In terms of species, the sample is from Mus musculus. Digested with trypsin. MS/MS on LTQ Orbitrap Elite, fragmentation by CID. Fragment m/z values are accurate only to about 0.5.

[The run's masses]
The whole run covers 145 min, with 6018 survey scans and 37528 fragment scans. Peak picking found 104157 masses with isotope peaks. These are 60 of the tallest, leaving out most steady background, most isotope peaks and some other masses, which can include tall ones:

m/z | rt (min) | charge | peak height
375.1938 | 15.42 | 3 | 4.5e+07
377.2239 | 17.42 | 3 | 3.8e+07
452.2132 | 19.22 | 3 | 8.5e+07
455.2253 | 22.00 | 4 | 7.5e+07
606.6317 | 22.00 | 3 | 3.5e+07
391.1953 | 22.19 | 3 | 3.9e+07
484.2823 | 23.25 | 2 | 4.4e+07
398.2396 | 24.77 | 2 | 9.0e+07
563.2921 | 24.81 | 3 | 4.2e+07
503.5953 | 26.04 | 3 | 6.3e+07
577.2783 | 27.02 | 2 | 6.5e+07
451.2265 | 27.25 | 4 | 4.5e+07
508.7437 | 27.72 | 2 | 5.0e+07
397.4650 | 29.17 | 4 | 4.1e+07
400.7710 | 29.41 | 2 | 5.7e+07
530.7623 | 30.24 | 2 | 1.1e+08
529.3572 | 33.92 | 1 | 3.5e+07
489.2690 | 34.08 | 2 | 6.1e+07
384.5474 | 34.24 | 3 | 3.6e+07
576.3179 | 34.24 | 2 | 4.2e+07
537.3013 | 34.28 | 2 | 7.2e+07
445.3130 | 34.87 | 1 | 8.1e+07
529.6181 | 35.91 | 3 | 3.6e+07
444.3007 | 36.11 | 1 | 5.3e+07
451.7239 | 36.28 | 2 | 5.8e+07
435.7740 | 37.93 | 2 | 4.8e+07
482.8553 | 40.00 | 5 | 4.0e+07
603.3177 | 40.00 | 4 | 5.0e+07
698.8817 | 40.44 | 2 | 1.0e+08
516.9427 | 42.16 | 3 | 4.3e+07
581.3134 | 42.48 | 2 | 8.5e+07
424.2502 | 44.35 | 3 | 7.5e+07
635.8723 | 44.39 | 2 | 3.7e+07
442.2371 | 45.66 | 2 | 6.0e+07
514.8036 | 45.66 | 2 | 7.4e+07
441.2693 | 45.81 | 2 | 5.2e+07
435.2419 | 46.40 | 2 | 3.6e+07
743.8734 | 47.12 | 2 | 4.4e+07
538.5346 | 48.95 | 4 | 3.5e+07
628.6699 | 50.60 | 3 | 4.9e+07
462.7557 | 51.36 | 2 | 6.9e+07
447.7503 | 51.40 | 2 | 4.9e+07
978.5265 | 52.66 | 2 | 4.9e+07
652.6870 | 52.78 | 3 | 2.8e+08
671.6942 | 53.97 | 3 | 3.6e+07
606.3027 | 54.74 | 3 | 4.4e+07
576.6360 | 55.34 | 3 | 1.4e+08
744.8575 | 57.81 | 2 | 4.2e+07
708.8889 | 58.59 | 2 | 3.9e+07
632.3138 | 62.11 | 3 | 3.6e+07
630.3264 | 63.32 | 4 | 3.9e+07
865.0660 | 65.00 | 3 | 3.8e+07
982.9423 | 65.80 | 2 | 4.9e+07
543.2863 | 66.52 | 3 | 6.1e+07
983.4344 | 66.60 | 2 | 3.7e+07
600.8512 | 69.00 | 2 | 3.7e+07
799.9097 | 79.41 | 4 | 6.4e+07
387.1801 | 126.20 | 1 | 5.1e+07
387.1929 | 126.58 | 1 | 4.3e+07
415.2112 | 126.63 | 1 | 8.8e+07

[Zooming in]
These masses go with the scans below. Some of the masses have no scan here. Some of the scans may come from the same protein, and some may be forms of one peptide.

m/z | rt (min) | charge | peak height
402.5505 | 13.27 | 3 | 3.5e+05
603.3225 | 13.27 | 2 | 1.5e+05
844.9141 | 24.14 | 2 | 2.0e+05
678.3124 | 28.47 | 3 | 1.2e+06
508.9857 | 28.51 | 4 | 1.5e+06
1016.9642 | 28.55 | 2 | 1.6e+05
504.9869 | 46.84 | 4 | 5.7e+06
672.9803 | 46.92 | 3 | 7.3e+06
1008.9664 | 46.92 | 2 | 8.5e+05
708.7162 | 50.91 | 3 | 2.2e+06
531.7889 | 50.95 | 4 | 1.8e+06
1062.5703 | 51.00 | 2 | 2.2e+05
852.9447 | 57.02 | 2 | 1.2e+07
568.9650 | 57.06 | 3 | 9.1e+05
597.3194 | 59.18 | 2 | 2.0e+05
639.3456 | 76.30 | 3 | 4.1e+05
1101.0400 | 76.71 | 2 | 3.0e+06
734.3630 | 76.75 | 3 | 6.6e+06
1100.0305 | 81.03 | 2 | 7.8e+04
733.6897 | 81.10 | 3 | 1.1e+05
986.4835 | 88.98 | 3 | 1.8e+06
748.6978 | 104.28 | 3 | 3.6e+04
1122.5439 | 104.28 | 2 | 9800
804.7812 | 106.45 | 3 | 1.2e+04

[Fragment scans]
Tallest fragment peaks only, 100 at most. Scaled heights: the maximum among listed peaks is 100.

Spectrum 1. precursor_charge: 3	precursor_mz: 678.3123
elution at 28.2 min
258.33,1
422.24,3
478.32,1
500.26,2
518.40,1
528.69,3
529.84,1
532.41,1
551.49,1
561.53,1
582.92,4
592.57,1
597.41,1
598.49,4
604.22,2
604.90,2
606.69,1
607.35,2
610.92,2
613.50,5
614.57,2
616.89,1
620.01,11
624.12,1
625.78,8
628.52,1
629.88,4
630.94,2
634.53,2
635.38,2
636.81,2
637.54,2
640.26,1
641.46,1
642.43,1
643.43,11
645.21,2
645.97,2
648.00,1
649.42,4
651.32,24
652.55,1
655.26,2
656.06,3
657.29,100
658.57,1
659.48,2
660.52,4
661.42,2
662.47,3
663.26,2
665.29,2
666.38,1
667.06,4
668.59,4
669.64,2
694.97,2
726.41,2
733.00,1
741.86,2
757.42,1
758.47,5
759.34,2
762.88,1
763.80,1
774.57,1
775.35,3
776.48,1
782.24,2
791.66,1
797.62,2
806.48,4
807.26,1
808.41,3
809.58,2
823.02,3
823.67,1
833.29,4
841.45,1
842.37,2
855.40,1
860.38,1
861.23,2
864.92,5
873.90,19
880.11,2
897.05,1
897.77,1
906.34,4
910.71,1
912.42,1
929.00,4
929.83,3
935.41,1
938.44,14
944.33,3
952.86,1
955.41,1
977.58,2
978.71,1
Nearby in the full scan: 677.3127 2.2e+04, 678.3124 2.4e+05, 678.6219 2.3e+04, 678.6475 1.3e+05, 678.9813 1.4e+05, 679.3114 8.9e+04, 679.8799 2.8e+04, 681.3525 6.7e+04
Rank 1: SAETEKEMATM[+15.9949]KEEFQK
P(correct): 0.99
Source protein: Myosin-2 (Myh2, G3UW82) (or a close relative)
Ion assignments: 422.24 y3 | 528.69 y8^2 | 613.50 b11^2 | 620.01 y15-18^3 or y15-17^3 | 643.43 y16-18^3 | 775.35 b7 | 776.48 b7 M+1 | 806.48 b14^2 | 808.41 y6 | 823.02 y13^2 | 873.90 y14^2 | 880.11 b15^2 | 906.34 b8

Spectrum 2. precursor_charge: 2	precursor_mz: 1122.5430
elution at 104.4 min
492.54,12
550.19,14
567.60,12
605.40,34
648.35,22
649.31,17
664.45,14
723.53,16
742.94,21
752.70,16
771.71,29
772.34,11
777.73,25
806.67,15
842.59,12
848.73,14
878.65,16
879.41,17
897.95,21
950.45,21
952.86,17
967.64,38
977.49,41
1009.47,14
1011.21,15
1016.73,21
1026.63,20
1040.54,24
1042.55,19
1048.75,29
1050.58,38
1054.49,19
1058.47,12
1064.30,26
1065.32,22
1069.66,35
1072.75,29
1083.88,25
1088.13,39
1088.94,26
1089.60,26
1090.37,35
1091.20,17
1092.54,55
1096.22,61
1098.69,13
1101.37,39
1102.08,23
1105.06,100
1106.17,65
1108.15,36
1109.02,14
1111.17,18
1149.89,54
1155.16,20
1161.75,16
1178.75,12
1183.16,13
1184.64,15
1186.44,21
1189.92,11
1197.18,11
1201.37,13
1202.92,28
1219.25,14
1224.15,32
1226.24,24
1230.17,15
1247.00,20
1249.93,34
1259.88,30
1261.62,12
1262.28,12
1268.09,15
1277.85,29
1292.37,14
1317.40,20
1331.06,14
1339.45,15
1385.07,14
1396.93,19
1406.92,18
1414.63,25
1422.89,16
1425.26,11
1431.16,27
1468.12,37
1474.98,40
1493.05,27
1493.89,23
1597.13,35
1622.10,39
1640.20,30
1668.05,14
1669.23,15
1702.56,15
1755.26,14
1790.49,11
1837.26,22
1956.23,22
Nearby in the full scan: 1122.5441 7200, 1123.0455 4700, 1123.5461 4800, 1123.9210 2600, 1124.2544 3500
Rank 1: [+43.0058]-TLAYLFSGAQTAEAEASSGGAAK
P(correct): 0.90
Source protein: Myosin-2 (Myh2, G3UW82)
Ion assignments: 492.54 b4 | 605.40 b5 | 648.35 y8 | 752.70 b6 | 777.73 y9 | 848.73 y10 | 878.65 b8-18 | 967.64 b9 | 977.49 y11 | 1048.75 y12 | 1050.58 y22^2 | 1149.89 y13 | 1178.75 b11-18 | 1249.93 b12-18 | 1277.85 y14 | 1396.93 b13 | 1468.12 b14 | 1493.05 y17 | 1493.89 y17 M+1 | 1597.13 b15 | 1640.20 y18 | 1668.05 b16 | 1669.23 b16 M+1 | 1956.23 b20

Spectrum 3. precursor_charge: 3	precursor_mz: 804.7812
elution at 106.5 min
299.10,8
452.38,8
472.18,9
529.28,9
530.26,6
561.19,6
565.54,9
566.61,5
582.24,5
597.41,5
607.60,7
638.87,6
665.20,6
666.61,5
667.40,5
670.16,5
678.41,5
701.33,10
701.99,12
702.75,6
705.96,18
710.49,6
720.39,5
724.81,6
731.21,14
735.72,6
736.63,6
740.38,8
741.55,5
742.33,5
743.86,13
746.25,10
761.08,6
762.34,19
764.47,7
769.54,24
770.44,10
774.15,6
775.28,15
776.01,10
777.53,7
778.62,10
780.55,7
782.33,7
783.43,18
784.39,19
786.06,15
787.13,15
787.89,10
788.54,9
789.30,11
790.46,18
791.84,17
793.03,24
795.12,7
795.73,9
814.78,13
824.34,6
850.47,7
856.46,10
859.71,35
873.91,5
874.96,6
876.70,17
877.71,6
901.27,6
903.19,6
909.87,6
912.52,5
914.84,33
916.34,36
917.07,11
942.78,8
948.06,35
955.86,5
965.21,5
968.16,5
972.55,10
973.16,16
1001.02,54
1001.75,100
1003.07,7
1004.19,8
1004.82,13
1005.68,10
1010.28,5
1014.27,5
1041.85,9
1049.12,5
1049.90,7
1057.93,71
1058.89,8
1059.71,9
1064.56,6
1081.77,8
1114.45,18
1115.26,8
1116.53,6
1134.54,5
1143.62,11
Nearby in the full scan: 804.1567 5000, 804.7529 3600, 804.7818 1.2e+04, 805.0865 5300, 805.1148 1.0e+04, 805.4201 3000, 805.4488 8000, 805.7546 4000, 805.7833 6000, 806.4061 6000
Rank 1: [+57.0215]-AGLLGLLEEMRDDKLAQLITR
P(correct): 0.50
Source protein: Myosin-2 (Myh2, G3UW82) (or a close relative), if the peptide is right
Ion assignments: 299.10 b3 | 529.28 y9^2 | 582.24 b6 | 701.33 y6 | 762.34 y20^3 | 795.12 y13^2 | 824.34 b8 | 856.46 b15^2 | 859.71 y14^2 | 916.34 y15^2 | 972.55 y16^2 | 1001.02 y17^2 | 1057.93 y18^2 | 1114.45 y19^2

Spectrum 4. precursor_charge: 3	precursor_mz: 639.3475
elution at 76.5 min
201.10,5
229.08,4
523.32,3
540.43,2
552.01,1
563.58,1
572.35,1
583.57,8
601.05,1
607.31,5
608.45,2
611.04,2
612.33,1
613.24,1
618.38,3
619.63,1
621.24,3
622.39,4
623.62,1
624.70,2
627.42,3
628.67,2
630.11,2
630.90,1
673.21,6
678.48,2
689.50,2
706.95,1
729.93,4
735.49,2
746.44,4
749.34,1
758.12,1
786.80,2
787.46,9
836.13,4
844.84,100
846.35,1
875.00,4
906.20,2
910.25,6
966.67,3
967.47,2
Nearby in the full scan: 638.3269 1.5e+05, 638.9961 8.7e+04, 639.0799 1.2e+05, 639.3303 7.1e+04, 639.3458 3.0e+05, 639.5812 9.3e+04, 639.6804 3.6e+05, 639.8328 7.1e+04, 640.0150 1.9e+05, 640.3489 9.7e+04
Rank 1: DIDDLELTLAKVEK[+57.0215]EK
P(correct): 0.20
Alternative assignments: DIDDLELTLAKVE[+57.0215]KEK (prob. 0.05); DIDDLELTLAKVEKE[+57.0215]K (prob. 0.05)
Source protein: Myosin-2 (Myh2, G3UW82) (or a close relative), if the peptide is right
Ion assignments, assuming the first: 201.10 a2 | 229.08 b2 | 689.50 y5 | 786.80 y13^2 | 844.84 y14^2

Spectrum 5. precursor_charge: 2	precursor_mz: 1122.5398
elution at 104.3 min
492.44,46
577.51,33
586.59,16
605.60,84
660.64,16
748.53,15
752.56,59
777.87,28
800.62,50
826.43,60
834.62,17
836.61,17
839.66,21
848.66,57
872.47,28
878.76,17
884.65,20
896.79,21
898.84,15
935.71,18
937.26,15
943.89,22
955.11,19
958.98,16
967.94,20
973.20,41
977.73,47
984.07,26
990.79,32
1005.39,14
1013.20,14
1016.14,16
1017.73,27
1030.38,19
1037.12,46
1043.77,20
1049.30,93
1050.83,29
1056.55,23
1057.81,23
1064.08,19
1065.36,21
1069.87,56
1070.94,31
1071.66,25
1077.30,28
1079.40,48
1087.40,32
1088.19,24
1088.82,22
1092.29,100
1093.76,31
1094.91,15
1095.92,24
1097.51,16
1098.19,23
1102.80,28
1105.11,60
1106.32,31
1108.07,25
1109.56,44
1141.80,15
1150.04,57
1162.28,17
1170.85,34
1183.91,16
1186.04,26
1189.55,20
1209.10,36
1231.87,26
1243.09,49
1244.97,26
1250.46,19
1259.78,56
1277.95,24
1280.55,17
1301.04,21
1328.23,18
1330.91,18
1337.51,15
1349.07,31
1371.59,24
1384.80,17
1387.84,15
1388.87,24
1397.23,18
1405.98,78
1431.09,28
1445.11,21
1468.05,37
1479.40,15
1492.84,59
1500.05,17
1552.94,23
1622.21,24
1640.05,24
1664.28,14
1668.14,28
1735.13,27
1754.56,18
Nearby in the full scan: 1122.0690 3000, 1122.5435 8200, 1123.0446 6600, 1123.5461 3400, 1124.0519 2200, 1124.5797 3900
Same precursor as scan 2 and at about the same time. Shared peaks include that scan's b14, b16, y10, y11, y14, y17, y18 and y22^2.
Rank 1: [+43.0058]-TLAYLFSGAQTAEAEASSGGAAK
P(correct): 0.90
Source protein: Myosin-2 (Myh2, G3UW82)
Ion assignments: 492.44 b4 | 577.51 y7 | 605.60 b5 | 752.56 b6 | 839.66 b7 | 848.66 y10 | 878.76 b8-18 | 896.79 b8 | 967.94 b9 | 977.73 y11 | 1050.83 y22^2 | 1095.92 b10 | 1277.95 y14 | 1349.07 y15 | 1387.84 y16-18 | 1388.87 y16-17 | 1405.98 y16 | 1468.05 b14 | 1492.84 y17 | 1640.05 y18 | 1668.14 b16

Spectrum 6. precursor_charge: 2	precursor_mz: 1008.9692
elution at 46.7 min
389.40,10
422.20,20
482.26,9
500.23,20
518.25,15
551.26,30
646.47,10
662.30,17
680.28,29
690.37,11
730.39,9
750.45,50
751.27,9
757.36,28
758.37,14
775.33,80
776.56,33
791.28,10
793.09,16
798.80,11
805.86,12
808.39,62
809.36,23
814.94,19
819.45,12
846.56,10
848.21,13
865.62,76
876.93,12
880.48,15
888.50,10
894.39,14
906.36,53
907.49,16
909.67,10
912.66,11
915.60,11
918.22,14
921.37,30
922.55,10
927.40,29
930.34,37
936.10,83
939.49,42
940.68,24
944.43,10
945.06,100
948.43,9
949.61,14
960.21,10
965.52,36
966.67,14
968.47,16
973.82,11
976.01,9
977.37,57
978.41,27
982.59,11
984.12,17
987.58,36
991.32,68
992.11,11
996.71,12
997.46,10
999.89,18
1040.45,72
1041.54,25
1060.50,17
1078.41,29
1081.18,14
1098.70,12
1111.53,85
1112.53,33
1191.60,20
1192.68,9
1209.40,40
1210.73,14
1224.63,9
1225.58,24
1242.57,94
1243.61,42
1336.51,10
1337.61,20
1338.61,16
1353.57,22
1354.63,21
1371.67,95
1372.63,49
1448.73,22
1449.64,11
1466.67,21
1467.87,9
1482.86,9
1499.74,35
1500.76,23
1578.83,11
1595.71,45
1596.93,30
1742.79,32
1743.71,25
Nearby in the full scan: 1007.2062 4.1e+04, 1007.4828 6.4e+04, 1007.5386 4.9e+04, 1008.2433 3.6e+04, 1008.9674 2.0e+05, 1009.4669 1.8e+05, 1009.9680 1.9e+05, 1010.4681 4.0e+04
Relative to scan 1, the neutral mass is about 15.99 Da lighter. The peaks in common include that scan's b7, b8, y3 and y6. Moved by the same mass, divided by the ion's charge: scan 1's y13^2 to 814.94, y14^2 to 865.62.
Rank 1: SAETEKEMATMKEEFQK
P(correct): 0.99
Source protein: Myosin-2 (Myh2, G3UW82) (or a close relative)
Ion assignments: 422.20 y3 | 500.23 b5-18 | 518.25 b5 | 551.26 y4 | 662.30 y5-18 | 680.28 y5 | 750.45 y12^2 | 757.36 b7-18 | 775.33 b7 | 808.39 y6 | 809.36 y6 M+1 | 814.94 y13^2 | 865.62 y14^2 | 906.36 b8 | 907.49 b8 M+1 | 936.10 b16^2 | 939.49 y7 | 940.68 y7 M+1 | 965.52 y16^2 | 977.37 b9 | 978.41 b9 M+1 | 999.89 parent-18^2 | 1040.45 y8 | 1041.54 y8 M+1 | 1060.50 b10-18 | 1078.41 b10 | 1111.53 y9 | 1112.53 y9 M+1 | 1209.40 b11 | 1225.58 y10-17 | 1242.57 y10 | 1243.61 y10 M+1 | 1337.61 b12 | 1338.61 b12 M+1 | 1353.57 y11-18 | 1371.67 y11 | 1372.63 y11 M+1 | 1466.67 b13 | 1499.74 y12 | 1500.76 y12 M+1 | 1595.71 b14 | 1742.79 b15 | 1743.71 b15 M+1

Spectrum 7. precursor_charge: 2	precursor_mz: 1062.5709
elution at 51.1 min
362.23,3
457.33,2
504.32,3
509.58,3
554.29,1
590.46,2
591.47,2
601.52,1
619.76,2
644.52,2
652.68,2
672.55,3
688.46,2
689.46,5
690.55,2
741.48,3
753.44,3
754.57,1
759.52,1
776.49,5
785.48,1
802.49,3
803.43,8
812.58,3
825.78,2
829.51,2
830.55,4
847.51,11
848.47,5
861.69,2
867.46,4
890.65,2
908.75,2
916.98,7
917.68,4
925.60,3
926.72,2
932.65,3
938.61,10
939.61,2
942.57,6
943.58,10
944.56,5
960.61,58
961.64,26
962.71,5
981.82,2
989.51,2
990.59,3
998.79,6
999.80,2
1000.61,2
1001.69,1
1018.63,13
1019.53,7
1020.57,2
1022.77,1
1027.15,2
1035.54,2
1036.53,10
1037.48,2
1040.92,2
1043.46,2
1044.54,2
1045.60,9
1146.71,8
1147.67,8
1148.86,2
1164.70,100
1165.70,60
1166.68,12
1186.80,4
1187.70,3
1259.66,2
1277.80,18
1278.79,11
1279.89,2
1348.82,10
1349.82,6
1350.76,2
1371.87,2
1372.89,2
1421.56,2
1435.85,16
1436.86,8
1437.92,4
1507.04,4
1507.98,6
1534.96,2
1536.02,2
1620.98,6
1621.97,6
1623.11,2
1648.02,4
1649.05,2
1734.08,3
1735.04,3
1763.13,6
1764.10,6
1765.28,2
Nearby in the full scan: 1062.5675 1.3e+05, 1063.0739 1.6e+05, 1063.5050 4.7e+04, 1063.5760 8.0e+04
Rank 1: YKVLNASAIPEGQYIDSKK
P(correct): 0.99
Source protein: Myosin-2 (Myh2, G3UW82)
Ion assignments: 362.23 y3 | 504.32 b4 | 672.55 b6-17 | 689.46 b6 | 690.55 b6 M+1 | 753.44 y6 | 754.57 y6 M+1 | 759.52 b7-17 | 776.49 b7 | 829.51 b8-18 | 830.55 b8-17 | 847.51 b8 | 848.47 b8 M+1 | 932.65 a9 | 938.61 y8 | 939.61 y8 M+1 | 942.57 b9-18 | 943.58 b9-17 | 944.56 b9-17 M+1 | 960.61 b9 | 961.64 b9 M+1 | 1146.71 y10-18 | 1164.70 y10 | 1165.70 y10 M+1 | 1186.80 b11 | 1187.70 b11 M+1 | 1277.80 y11 | 1278.79 y11 M+1 | 1348.82 y12 | 1349.82 y12 M+1 | 1371.87 b13 | 1372.89 b13 M+1 | 1435.85 y13 | 1436.86 y13 M+1 | 1534.96 b14 | 1536.02 b14 M+1 | 1620.98 y15 | 1621.97 y15 M+1 | 1648.02 b15 | 1649.05 b15 M+1 | 1734.08 y16 | 1763.13 b16 | 1764.10 b16 M+1

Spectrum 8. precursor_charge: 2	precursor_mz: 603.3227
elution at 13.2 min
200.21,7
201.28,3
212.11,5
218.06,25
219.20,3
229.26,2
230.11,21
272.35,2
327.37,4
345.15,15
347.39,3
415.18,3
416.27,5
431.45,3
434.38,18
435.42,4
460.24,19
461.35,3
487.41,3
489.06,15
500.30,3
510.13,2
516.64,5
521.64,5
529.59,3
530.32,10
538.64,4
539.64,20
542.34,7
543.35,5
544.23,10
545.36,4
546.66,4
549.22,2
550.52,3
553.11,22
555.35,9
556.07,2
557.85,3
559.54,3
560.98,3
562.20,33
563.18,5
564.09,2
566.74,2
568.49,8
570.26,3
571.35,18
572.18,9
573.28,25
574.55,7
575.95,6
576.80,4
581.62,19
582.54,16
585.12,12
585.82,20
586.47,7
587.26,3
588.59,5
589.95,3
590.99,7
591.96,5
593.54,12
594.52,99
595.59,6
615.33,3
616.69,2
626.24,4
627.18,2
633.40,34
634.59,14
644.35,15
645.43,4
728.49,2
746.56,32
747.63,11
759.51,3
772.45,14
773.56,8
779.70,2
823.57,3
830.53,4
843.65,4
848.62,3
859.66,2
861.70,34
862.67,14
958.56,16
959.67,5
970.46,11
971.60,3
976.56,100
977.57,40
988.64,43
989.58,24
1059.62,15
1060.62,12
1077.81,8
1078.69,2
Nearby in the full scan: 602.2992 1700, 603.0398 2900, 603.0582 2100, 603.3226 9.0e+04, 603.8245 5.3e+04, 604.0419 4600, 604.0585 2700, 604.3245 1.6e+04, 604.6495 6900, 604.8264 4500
Rank 1: TKDDLAKSEAK
P(correct): 0.99
Source protein: Myosin-2 (Myh2, G3UW82)
Ion assignments: 200.21 y2-18 | 212.11 b2-18 | 218.06 y2 | 230.11 b2 | 345.15 b3 | 347.39 y3 | 416.27 y4-18 | 434.38 y4 | 435.42 y4 M+1 | 460.24 b4 | 461.35 b4 M+1 | 489.06 y9^2 | 530.32 b10^2 | 553.11 y10^2 | 555.35 b5-18 | 562.20 y5 | 563.18 y5 M+1 | 573.28 b5 | 594.52 parent-18^2 | 615.33 y6-18 | 633.40 y6 | 634.59 y6 M+1 | 644.35 b6 | 645.43 b6 M+1 | 728.49 y7-18 | 746.56 y7 | 747.63 y7 M+1 | 772.45 b7 | 773.56 b7 M+1 | 861.70 y8 | 862.67 y8 M+1 | 958.56 y9-18 | 959.67 y9-18 M+1 | 970.46 b9-18 | 976.56 y9 | 977.57 y9 M+1 | 988.64 b9 | 989.58 b9 M+1 | 1059.62 b10 | 1060.62 b10 M+1

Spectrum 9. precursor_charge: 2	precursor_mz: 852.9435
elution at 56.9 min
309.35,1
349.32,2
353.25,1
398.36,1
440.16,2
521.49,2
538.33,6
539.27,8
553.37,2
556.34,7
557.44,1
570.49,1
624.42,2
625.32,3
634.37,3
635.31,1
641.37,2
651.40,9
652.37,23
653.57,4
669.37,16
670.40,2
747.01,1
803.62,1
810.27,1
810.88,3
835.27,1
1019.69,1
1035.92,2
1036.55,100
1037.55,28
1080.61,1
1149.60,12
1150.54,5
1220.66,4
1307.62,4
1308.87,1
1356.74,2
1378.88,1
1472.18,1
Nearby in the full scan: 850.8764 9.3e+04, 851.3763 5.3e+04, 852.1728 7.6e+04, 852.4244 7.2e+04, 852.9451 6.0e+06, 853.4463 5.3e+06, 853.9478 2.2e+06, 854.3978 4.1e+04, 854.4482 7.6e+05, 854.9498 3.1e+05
Rank 1: VLNASAIPEGQYIDSK
P(correct): 0.99
Source protein: Myosin-2 (Myh2, G3UW82)
Ion assignments: 538.33 b6-18 | 539.27 b6-17 | 556.34 b6 | 557.44 b6 M+1 | 625.32 y5 | 641.37 a7 | 651.40 b7-18 | 652.37 b7-17 | 669.37 b7 | 670.40 b7 M+1 | 1036.55 y9 | 1037.55 y9 M+1 | 1080.61 b11 | 1149.60 y10 | 1150.54 y10 M+1 | 1220.66 y11 | 1307.62 y12 | 1356.74 b13

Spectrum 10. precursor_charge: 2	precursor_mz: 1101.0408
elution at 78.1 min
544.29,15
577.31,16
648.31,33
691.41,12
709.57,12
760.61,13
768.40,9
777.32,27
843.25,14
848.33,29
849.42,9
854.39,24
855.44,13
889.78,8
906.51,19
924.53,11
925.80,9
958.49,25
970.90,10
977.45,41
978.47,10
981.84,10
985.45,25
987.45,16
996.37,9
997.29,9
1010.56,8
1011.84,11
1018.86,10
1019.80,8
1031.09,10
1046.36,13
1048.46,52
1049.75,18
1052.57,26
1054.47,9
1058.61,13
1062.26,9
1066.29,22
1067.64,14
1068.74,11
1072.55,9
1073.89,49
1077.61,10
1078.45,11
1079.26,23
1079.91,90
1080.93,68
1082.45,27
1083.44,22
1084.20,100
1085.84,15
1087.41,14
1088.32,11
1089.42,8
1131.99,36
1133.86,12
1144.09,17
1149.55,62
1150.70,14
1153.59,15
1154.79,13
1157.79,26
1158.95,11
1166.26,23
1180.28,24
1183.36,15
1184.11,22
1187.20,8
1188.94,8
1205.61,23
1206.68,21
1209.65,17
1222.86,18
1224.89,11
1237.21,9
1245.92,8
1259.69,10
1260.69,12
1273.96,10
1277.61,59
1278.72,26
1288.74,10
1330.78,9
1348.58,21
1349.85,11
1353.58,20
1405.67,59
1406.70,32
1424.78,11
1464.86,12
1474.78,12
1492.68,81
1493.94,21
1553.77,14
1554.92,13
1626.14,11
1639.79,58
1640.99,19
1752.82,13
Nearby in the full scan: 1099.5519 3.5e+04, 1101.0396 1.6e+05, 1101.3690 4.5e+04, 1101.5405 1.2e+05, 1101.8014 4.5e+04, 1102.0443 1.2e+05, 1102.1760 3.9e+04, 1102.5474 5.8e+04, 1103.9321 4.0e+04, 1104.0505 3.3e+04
Relative to scan 5, the neutral mass is about 43.00 Da lighter. The peaks in common include scan 5's y7, y10, y11, y14, y15, y16, y17 and y18. Shifted by that mass: that scan's b9 to 924.53, b10 to 1052.57, b14 to 1424.78.
Rank 1: TLAYLFSGAQTAEAEASSGGAAK
P(correct): 0.99
Source protein: Myosin-2 (Myh2, G3UW82)
Ion assignments: 544.29 b5-18 | 577.31 y7 | 648.31 y8 | 691.41 b6-18 | 768.40 a7 | 777.32 y9 | 848.33 y10 | 849.42 y10 M+1 | 906.51 b9-18 | 924.53 b9 | 958.49 y20^2 | 977.45 y11 | 978.47 y11 M+1 | 1048.46 y12 | 1052.57 b10 | 1149.55 y13 | 1150.70 y13 M+1 | 1153.59 b11 | 1277.61 y14 | 1278.72 y14 M+1 | 1348.58 y15 | 1353.58 b13 | 1405.67 y16 | 1406.70 y16 M+1 | 1424.78 b14 | 1492.68 y17 | 1553.77 b15 | 1554.92 b15 M+1 | 1639.79 y18 | 1640.99 y18 M+1 | 1752.82 y19

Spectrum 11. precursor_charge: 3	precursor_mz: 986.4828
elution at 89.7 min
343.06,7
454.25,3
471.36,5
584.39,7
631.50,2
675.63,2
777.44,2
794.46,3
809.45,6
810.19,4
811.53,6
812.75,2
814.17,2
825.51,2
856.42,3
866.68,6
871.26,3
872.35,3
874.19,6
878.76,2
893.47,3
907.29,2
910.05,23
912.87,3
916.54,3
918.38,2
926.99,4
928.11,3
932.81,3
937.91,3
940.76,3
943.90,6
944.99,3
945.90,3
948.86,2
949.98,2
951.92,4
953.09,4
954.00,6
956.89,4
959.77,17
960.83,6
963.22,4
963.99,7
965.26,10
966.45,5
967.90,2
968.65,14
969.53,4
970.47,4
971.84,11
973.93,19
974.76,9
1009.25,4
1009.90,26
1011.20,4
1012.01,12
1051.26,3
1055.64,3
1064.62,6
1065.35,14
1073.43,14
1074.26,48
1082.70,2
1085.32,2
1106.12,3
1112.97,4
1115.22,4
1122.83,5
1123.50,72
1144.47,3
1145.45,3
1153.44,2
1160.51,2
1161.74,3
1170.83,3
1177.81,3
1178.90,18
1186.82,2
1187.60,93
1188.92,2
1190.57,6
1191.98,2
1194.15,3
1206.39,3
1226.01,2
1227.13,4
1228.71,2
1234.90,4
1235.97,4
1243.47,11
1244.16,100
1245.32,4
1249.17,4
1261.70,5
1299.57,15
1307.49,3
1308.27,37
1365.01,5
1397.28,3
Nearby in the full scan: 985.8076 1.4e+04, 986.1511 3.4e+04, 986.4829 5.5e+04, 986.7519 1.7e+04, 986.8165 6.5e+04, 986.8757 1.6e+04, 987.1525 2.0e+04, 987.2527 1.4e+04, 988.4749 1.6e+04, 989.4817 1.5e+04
Rank 1: NDLQLQVQ[+0.9840]AEAEGLADAEERC[+57.0215]DQLIK
P(correct): 0.55
Alternative assignments: NDLQLQVQAEAEGLADAEERC[+57.0215]DQ[+0.9840]LIK (prob. 0.10); NDLQLQ[+0.9840]VQAEAEGLADAEERC[+57.0215]DQLIK (prob. 0.05)
Source protein: Myosin-2 (Myh2, G3UW82), if the peptide is right
Ion assignments, assuming the first: 471.36 b4 | 584.39 b5 | 811.53 b7 | 965.26 y17-18^2 | 973.93 y17^2 | 1009.90 y18^2 | 1065.35 y19-18^2 | 1074.26 y19^2 | 1123.50 y20^2 | 1178.90 y21-18^2 | 1187.60 y21^2 | 1190.57 y9 | 1244.16 y22^2 | 1261.70 y10 | 1299.57 y23-18^2 or y23-17^2 | 1308.27 y23^2

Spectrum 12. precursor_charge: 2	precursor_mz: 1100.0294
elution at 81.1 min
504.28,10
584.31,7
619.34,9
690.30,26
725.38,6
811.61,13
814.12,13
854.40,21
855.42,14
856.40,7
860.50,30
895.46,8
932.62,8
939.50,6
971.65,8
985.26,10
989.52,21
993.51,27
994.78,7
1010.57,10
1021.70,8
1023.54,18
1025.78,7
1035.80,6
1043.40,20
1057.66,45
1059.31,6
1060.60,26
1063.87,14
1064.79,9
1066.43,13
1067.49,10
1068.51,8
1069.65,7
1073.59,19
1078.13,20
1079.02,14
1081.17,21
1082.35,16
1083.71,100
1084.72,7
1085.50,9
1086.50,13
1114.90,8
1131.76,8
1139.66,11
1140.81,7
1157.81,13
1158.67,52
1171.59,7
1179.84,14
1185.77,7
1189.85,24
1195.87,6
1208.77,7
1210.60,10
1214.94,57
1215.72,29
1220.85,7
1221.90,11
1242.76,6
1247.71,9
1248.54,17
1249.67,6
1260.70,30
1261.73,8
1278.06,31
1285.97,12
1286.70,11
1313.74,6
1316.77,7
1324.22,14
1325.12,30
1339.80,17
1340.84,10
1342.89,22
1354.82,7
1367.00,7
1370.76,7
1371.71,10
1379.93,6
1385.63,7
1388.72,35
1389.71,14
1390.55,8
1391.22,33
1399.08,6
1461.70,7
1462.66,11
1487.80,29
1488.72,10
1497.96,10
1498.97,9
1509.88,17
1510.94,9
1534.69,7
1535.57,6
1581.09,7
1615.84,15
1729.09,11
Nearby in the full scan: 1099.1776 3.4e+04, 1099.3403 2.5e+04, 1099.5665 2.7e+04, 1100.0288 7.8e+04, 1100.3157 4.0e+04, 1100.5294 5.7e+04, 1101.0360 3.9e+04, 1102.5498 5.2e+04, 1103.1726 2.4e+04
Rank 1: NDLQLQVQAEAEGLADAEER
P(correct): 0.99
Source protein: Myosin-2 (Myh2, G3UW82)
Ion assignments: 504.28 y4 | 584.31 b5 | 619.34 y5 | 690.30 y6 | 811.61 b7 | 860.50 y8 | 939.50 b8 | 989.52 y9 | 993.51 b9-17 | 1010.57 b9 | 1060.60 y10 | 1139.66 b10 | 1140.81 b10 M+1 | 1171.59 y11-18 | 1210.60 b11 | 1242.76 y12-18 | 1260.70 y12 | 1261.73 y12 M+1 | 1339.80 b12 | 1340.84 b12 M+1 | 1370.76 y13-18 | 1371.71 y13-17 | 1388.72 y13 | 1389.71 y13 M+1 | 1487.80 y14 | 1488.72 y14 M+1 | 1509.88 b14 | 1510.94 b14 M+1 | 1615.84 y15

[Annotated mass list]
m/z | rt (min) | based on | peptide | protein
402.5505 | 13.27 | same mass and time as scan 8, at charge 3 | TKDDLAKSEAK | Myh2
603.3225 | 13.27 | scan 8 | TKDDLAKSEAK | Myh2
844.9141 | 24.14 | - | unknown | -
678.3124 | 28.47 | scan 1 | SAETEKEMATM[+15.9949]KEEFQK | Myh2 (or a close relative)
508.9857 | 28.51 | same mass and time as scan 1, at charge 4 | SAETEKEMATM[+15.9949]KEEFQK | Myh2 (or a close relative)
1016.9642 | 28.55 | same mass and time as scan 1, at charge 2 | SAETEKEMATM[+15.9949]KEEFQK | Myh2 (or a close relative)
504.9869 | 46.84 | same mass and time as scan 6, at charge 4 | SAETEKEMATMKEEFQK | Myh2 (or a close relative)
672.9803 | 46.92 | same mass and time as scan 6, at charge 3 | SAETEKEMATMKEEFQK | Myh2 (or a close relative)
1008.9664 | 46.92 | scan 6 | SAETEKEMATMKEEFQK | Myh2 (or a close relative)
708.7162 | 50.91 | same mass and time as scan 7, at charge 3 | YKVLNASAIPEGQYIDSKK | Myh2
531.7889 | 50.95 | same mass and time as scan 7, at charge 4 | YKVLNASAIPEGQYIDSKK | Myh2
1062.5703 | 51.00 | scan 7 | YKVLNASAIPEGQYIDSKK | Myh2
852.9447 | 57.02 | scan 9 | VLNASAIPEGQYIDSK | Myh2
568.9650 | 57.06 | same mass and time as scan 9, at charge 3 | VLNASAIPEGQYIDSK | Myh2
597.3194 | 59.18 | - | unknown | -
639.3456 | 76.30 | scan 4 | DIDDLELTLAKVEK[+57.0215]EK (only a guess) | Myh2 (or a close relative), if the peptide is right
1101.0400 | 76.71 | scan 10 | TLAYLFSGAQTAEAEASSGGAAK | Myh2
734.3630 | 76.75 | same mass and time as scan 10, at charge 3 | TLAYLFSGAQTAEAEASSGGAAK | Myh2
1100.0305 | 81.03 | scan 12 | NDLQLQVQAEAEGLADAEER | Myh2
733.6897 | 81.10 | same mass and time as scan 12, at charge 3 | NDLQLQVQAEAEGLADAEER | Myh2
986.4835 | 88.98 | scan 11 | NDLQLQVQ[+0.9840]AEAEGLADAEERC[+57.0215]DQLIK (uncertain) | Myh2, if the peptide is right
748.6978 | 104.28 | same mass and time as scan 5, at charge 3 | [+43.0058]-TLAYLFSGAQTAEAEASSGGAAK | Myh2
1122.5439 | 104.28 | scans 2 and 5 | [+43.0058]-TLAYLFSGAQTAEAEASSGGAAK | Myh2
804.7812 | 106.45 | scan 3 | [+57.0215]-AGLLGLLEEMRDDKLAQLITR (uncertain) | Myh2 (or a close relative), if the peptide is right

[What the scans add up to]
- Scans 1, 2, 5, 6, 7, 8, 9, 10 and 12: 6 peptides of Myosin-2 (Myh2, G3UW82). These scans cover residues 619-641, 729-747, 849-876 and 892-911 of its 1942 residues. 1 of the peptides could also come from a close relative. Scans 3, 4 and 11 may belong here too.